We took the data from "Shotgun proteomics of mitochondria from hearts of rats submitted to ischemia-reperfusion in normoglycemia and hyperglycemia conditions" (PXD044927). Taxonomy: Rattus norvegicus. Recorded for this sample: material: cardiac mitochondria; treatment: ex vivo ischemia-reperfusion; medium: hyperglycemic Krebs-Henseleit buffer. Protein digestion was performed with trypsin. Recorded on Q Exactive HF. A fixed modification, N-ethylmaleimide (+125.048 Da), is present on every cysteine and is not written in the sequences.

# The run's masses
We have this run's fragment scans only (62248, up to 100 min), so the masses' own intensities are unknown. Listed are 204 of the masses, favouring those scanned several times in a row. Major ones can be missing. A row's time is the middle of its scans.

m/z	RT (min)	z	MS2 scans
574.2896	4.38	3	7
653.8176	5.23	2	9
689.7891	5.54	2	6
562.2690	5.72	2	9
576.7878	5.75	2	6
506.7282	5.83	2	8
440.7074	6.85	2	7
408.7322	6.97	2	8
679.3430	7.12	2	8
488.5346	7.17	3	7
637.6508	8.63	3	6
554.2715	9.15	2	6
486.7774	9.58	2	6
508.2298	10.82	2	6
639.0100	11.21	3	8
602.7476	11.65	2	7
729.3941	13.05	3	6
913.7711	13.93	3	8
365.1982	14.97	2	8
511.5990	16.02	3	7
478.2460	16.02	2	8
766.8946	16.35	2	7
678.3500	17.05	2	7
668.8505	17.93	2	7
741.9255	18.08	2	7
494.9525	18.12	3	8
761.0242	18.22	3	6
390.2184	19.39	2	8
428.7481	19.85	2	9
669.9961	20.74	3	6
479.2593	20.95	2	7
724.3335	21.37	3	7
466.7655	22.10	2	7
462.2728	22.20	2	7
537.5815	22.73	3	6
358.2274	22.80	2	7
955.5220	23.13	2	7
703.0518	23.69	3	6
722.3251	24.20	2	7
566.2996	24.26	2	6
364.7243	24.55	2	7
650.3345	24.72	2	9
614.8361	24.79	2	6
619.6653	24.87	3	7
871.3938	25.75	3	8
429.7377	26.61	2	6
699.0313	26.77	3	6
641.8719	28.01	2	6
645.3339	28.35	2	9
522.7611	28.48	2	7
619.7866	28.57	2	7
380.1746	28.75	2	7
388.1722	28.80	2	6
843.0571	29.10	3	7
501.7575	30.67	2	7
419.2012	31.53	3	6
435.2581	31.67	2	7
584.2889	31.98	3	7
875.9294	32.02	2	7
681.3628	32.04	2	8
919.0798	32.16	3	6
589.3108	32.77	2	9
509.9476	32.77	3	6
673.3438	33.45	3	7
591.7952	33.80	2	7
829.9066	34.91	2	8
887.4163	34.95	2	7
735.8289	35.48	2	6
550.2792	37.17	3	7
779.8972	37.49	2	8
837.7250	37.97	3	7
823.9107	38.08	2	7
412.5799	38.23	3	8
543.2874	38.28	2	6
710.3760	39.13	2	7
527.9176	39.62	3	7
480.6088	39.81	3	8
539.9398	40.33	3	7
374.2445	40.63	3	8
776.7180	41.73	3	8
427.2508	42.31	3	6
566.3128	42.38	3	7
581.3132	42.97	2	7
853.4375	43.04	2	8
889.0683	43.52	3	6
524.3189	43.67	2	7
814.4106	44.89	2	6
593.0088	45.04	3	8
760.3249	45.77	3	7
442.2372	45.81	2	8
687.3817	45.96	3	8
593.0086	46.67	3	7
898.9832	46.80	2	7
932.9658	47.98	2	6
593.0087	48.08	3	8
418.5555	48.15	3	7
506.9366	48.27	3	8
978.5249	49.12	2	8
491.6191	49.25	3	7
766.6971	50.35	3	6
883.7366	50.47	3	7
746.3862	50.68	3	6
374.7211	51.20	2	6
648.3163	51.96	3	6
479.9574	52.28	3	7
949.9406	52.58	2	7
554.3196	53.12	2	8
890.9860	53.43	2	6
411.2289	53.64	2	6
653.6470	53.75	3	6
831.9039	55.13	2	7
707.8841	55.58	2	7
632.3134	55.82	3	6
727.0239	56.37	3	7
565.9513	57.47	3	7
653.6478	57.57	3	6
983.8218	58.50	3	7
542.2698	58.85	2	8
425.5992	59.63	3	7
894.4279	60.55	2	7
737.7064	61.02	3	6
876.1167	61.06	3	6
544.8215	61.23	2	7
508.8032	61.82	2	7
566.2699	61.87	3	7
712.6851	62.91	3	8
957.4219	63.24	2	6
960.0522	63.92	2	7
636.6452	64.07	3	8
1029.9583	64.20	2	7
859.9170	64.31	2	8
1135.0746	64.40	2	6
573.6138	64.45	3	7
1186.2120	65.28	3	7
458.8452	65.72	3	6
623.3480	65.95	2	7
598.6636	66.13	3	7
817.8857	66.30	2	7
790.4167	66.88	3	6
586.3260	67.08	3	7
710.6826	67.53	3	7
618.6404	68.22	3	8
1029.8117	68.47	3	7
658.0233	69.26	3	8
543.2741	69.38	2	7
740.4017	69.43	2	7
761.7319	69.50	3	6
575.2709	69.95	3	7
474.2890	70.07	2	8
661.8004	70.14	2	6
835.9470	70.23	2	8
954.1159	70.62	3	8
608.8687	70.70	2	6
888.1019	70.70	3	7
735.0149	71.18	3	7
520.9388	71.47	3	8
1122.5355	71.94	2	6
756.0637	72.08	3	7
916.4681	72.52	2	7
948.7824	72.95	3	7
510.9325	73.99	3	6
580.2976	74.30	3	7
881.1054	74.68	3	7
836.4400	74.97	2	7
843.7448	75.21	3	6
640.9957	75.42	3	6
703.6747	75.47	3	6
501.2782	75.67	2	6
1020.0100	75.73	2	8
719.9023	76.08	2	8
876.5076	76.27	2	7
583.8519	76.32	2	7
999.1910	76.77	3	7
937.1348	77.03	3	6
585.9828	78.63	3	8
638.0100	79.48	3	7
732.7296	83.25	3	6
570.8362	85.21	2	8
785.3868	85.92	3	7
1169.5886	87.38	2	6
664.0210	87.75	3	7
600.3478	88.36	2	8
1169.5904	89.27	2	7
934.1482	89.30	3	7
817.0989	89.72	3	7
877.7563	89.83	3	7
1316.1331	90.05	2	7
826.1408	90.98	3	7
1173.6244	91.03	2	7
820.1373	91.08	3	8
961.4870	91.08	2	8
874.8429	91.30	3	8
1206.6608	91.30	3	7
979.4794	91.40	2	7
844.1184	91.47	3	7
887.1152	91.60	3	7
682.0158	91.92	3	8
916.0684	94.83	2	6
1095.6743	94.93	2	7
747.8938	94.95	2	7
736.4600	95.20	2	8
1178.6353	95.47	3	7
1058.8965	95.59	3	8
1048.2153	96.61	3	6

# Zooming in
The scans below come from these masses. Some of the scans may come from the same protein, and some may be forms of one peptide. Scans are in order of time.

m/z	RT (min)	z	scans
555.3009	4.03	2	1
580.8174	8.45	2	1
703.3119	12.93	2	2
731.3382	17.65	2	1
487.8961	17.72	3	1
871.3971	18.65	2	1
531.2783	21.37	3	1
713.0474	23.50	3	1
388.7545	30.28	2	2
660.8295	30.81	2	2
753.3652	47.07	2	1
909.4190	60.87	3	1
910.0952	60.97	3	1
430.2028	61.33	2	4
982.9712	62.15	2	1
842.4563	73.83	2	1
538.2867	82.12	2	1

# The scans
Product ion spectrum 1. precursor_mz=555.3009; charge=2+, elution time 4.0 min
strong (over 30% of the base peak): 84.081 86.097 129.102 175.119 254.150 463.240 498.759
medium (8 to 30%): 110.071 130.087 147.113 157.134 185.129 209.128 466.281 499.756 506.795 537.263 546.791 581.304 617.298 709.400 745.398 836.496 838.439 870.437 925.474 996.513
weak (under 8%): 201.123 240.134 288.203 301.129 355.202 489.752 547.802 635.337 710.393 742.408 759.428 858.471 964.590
Peak assignments:
84.081	Imm-K-17
86.097	Imm-L/I
157.134	a2
175.119	y1
185.129	b2
254.150	b3-18
355.202	y5^2+
463.240	y7^2+
466.281	y3
489.752	y8-18^2+
498.759	y8^2+
546.791	prec-17^2+
581.304	y4
709.400	y5
838.439	y6
925.474	y7
996.513	y8
Call: IASEKDYKR, 0.99

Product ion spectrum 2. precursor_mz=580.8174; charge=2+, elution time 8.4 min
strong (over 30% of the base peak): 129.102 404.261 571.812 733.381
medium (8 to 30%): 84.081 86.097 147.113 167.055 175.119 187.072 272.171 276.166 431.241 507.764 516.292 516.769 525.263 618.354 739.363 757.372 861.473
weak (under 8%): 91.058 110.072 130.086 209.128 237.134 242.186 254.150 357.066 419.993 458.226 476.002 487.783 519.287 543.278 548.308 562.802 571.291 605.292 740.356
Peak assignments:
84.081	Imm-K-17
86.097	Imm-L/I
129.102	y1-18
130.086	y1-17
147.113	y1
187.072	b2
242.186	int. LK
404.261	y3
431.241	y7^2+
458.226	int. KDVD
487.783	y8^2+
507.764	b9^2+
516.292	y9^2+
519.287	y4
525.263	b5-18
543.278	b5
571.812	prec-18^2+
618.354	y5
733.381	y6
739.363	b7-18
757.372	b7
861.473	y7
Call: EGLKDVDTRK, 0.99

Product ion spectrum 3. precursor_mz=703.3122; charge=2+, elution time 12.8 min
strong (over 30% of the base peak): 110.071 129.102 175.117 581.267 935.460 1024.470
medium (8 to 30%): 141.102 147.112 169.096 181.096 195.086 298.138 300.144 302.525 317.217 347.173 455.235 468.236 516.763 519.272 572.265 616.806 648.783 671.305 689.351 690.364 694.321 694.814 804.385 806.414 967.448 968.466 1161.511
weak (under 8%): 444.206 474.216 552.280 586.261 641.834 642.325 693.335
Peak assignments:
110.071	Imm-H
175.117	y1
181.096	b2-64
195.086	int. HG
444.206	int. DTQV
572.265	y10-18^2+
581.267	y10^2+
689.351	y6
804.385	y7
967.448	y8
1024.470	y9
Call: M[+15.9949]PHGYDTQVGER, 0.99

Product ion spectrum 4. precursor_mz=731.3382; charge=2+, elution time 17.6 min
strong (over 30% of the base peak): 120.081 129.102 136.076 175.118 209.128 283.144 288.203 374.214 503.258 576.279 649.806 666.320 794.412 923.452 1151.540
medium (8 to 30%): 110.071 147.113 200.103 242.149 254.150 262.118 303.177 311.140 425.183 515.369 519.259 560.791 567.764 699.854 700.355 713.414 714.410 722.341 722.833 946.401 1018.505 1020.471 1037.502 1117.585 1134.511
Peak assignments:
120.081	Imm-F
136.076	Imm-Y
175.118	y1
200.103	int. AQ
262.118	int. FN
283.144	a2
303.177	y2
311.140	b2
374.214	y3
425.183	b3
503.258	y4
519.259	y8^2+
567.764	y9-17^2+
576.279	y9^2+
649.806	y10^2+
666.320	y5
722.341	prec-18^2+
722.833	prec-17^2+
794.412	y6
923.452	y7
1020.471	y8-17
1037.502	y8
1134.511	y9-17
1151.540	y9
Call: YFNNEKYEAQR, 0.99

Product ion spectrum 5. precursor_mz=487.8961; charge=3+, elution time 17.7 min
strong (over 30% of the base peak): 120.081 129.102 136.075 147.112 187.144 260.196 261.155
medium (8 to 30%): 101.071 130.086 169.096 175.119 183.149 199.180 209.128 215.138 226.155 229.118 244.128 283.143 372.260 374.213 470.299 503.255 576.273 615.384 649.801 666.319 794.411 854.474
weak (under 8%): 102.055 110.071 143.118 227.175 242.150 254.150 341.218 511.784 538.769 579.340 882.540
The same neutral mass as scan 4, at another charge and at about the same time. Recurring here: scan 4's y1, y3, y4, y5, y6, y9^2+ and y10^2+.
Peak assignments:
101.071	Imm-Q
102.055	Imm-E
120.081	Imm-F
136.075	Imm-Y
175.119	y1
283.143	a2
374.213	y3
503.255	y4
576.273	y9^2+
649.801	y10^2+
666.319	y5
794.411	y6
Call: YFNNEKYEAQR, 0.99

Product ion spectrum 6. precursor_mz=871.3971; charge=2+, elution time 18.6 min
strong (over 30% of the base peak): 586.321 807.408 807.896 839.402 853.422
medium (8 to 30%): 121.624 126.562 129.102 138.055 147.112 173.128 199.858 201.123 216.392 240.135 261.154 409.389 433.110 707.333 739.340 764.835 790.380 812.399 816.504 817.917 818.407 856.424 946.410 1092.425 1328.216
Peak assignments: -
Call: none found

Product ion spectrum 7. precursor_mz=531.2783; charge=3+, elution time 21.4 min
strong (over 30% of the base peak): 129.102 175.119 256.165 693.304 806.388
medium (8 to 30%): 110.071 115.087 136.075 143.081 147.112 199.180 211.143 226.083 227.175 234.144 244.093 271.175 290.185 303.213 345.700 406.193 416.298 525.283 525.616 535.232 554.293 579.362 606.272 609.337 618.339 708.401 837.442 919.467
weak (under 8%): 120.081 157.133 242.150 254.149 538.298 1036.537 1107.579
Peak assignments: -
Call: no peptide assigned
A peptide near this m/z would explain some peaks: AAIISAEGDSK (2+, m/z 531.28): b2 143.081, y1 147.112, y2 234.144, b3 256.165, y4 406.193, y5 535.232, y6 606.272, y7 693.304, y8 806.388, y9 919.467

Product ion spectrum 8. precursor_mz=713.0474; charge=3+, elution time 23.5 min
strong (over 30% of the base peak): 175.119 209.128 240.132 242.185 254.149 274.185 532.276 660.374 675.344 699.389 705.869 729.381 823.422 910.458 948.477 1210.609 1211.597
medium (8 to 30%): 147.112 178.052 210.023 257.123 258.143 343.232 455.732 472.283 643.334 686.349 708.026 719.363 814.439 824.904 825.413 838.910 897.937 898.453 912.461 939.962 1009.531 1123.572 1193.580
Peak assignments:
175.119	y1
240.132	int. KE-18
242.185	b2
257.123	int. QQ
258.143	int. KE
274.185	y2
343.232	b3
455.732	y7^2+
532.276	y4
643.334	y5-17
660.374	y5
719.363	y12^2+
814.439	b7
823.422	y6
838.910	y14-17^2+
897.937	y15^2+
910.458	y7
939.962	y16-17^2+
948.477	y16^2+
1009.531	y8
1123.572	y9
1193.580	y10-17
1210.609	y10
Call: IKTTQQNISNVSYKEEVR, 0.99

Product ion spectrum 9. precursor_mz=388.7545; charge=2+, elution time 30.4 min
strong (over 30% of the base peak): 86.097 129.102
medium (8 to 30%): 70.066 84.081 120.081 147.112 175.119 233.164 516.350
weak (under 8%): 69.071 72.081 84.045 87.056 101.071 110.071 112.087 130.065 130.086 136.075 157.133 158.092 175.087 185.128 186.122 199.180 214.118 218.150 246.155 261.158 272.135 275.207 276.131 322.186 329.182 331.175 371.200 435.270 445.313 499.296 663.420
Peak assignments:
84.081	Imm-K-17
86.097	Imm-L/I
120.081	Imm-F
129.102	y1-18
130.086	y1-17
147.112	y1
186.122	int. GK
233.164	a2
261.158	b2
276.131	int. FAG
445.313	y4
516.350	y5
663.420	y6
Call: IFAGKIK, 0.75

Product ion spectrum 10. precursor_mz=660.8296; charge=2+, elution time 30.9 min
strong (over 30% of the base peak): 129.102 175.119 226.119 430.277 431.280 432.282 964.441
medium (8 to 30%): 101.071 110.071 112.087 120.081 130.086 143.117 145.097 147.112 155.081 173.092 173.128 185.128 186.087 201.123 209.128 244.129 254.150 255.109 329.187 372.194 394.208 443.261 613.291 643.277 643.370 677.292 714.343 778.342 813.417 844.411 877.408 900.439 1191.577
Peak assignments:
112.087	Imm-R-17
145.097	a2
155.081	b2-18
173.092	b2
175.119	y1
226.119	b3-18
244.129	b3
613.291	y5-64
677.292	y5
714.343	y6-64
778.342	y6
877.408	y7
900.439	y8-64
964.441	y8
Call: ATALSVTPEM[+15.9949]ER, 0.99

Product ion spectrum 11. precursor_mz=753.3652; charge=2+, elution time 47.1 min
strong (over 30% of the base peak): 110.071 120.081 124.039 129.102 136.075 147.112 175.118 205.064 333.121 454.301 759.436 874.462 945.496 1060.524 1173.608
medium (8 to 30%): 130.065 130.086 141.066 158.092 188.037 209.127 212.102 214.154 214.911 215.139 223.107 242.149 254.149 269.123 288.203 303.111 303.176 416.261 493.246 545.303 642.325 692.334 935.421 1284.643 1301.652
Peak assignments:
141.066	b2-64
158.092	y1-17
175.118	y1
205.064	b2
214.154	int. QI-28
215.139	int. TL
242.149	int. QI
269.123	b3-64
303.176	y2
333.121	b3
416.261	y3
545.303	y4
642.325	y11-18^2+
759.436	y6
874.462	y7
945.496	y8
1060.524	y9
1173.608	y10
1284.643	y11-17
Call: GM[+15.9949]QIDADTLEIQR, 0.99

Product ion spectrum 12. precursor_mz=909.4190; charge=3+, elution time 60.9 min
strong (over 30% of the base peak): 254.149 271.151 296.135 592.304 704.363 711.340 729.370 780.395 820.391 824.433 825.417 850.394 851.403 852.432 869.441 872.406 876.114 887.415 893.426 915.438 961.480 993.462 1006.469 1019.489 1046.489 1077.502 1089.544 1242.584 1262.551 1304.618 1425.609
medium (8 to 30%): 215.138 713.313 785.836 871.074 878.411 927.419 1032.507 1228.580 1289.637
Peak assignments:
296.135	b3
592.304	y5
711.340	y6-18
713.313	y11^2+
729.370	y6
915.438	y7
1046.489	y8
1262.551	y10
1425.609	y11
Call: GTHYGLLANSSSIYSEMWHTQSTR, 0.90

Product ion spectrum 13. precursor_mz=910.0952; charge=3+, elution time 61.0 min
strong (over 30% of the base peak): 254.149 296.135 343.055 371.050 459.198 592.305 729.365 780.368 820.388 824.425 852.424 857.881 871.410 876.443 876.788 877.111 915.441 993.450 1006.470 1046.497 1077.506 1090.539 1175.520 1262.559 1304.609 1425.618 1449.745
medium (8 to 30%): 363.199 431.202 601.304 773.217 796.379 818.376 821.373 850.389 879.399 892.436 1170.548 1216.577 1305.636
Peak assignments:
296.135	b3
363.199	y3
431.202	a4
459.198	b4
592.305	y5
729.365	y6
915.441	y7
1170.548	b12-18
1175.520	y9
1262.559	y10
1425.618	y11
Call: GTHYGLLANSSSIYSEMWHTQSTR as its M+2 isotope, 0.85

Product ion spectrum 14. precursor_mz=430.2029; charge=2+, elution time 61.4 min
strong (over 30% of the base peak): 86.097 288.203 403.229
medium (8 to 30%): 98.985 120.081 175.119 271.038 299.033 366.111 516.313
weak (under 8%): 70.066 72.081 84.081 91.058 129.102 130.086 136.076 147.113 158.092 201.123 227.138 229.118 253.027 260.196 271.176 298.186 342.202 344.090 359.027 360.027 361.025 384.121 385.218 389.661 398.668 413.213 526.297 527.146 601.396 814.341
Peak assignments: -
Call: none found

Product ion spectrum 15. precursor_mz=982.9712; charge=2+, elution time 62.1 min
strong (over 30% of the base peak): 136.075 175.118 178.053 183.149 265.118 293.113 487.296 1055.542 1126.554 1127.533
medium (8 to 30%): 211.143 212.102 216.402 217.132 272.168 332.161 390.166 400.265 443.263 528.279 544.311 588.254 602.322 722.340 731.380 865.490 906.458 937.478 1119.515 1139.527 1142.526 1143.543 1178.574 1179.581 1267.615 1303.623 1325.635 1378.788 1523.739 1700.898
Peak assignments: -
Call: not identified

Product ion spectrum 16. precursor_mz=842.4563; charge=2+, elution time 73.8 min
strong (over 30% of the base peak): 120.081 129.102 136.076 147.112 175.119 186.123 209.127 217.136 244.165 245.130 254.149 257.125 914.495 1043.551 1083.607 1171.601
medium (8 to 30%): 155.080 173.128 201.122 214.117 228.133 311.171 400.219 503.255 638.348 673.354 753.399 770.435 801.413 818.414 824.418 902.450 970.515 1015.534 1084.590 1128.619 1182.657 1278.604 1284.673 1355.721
Peak assignments:
173.128	a2
175.119	y1
201.122	b2
311.171	b3-18
400.219	b4
503.255	y5
673.354	y7
801.413	y8
914.495	y9
1043.551	y10
1171.601	y11
1284.673	y12
1355.721	y13
Call: LSQALQELQAVAEAGR, 0.99

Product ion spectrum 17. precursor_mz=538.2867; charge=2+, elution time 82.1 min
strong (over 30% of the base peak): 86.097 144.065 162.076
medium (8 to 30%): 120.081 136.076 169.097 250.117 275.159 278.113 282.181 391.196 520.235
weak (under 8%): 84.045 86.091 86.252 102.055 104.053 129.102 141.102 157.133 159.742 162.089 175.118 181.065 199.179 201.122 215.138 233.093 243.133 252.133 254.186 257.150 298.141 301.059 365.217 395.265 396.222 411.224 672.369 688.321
Peak assignments: -
Call: unassigned

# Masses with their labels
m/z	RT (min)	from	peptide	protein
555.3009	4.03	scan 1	IASEKDYKR	Nebl
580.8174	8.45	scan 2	EGLKDVDTRK	Abcb7
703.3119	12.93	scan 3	M[+15.9949]PHGYDTQVGER	Abcb7
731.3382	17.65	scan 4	YFNNEKYEAQR	Abcb7
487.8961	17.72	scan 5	YFNNEKYEAQR	Abcb7
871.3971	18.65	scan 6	unknown	-
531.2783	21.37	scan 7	unknown	-
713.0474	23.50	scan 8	IKTTQQNISNVSYKEEVR	Nebl
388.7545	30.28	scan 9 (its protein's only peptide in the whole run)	IFAGKIK (uncertain)	Fam136a, if the peptide is right (rests on one peptide)
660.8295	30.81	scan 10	ATALSVTPEM[+15.9949]ER	Nebl
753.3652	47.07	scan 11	GM[+15.9949]QIDADTLEIQR	Nebl
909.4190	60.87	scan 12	GTHYGLLANSSSIYSEMWHTQSTR	Abcb7
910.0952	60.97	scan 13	GTHYGLLANSSSIYSEMWHTQSTR as its M+2 isotope	Abcb7
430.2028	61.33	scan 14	unknown	-
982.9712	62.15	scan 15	unknown	-
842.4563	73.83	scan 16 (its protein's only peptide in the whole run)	LSQALQELQAVAEAGR	Smtn (rests on one peptide)
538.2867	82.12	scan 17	unknown	-

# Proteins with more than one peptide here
- Scans 1, 8, 10 and 11: 4 peptides of Nebulette (Nebl, A0A8I6B580). These scans cover residues 461-473, 480-488, 583-600 and 664-675 of its 871 residues.
- Scans 2, 3, 4, 5, 12 and 13: 4 peptides of Iron-sulfur clusters transporter ABCB7, mitochondrial (Abcb7, Q704E8). These scans cover residues 110-119, 345-355, 594-605 and 688-711 of its 752 residues.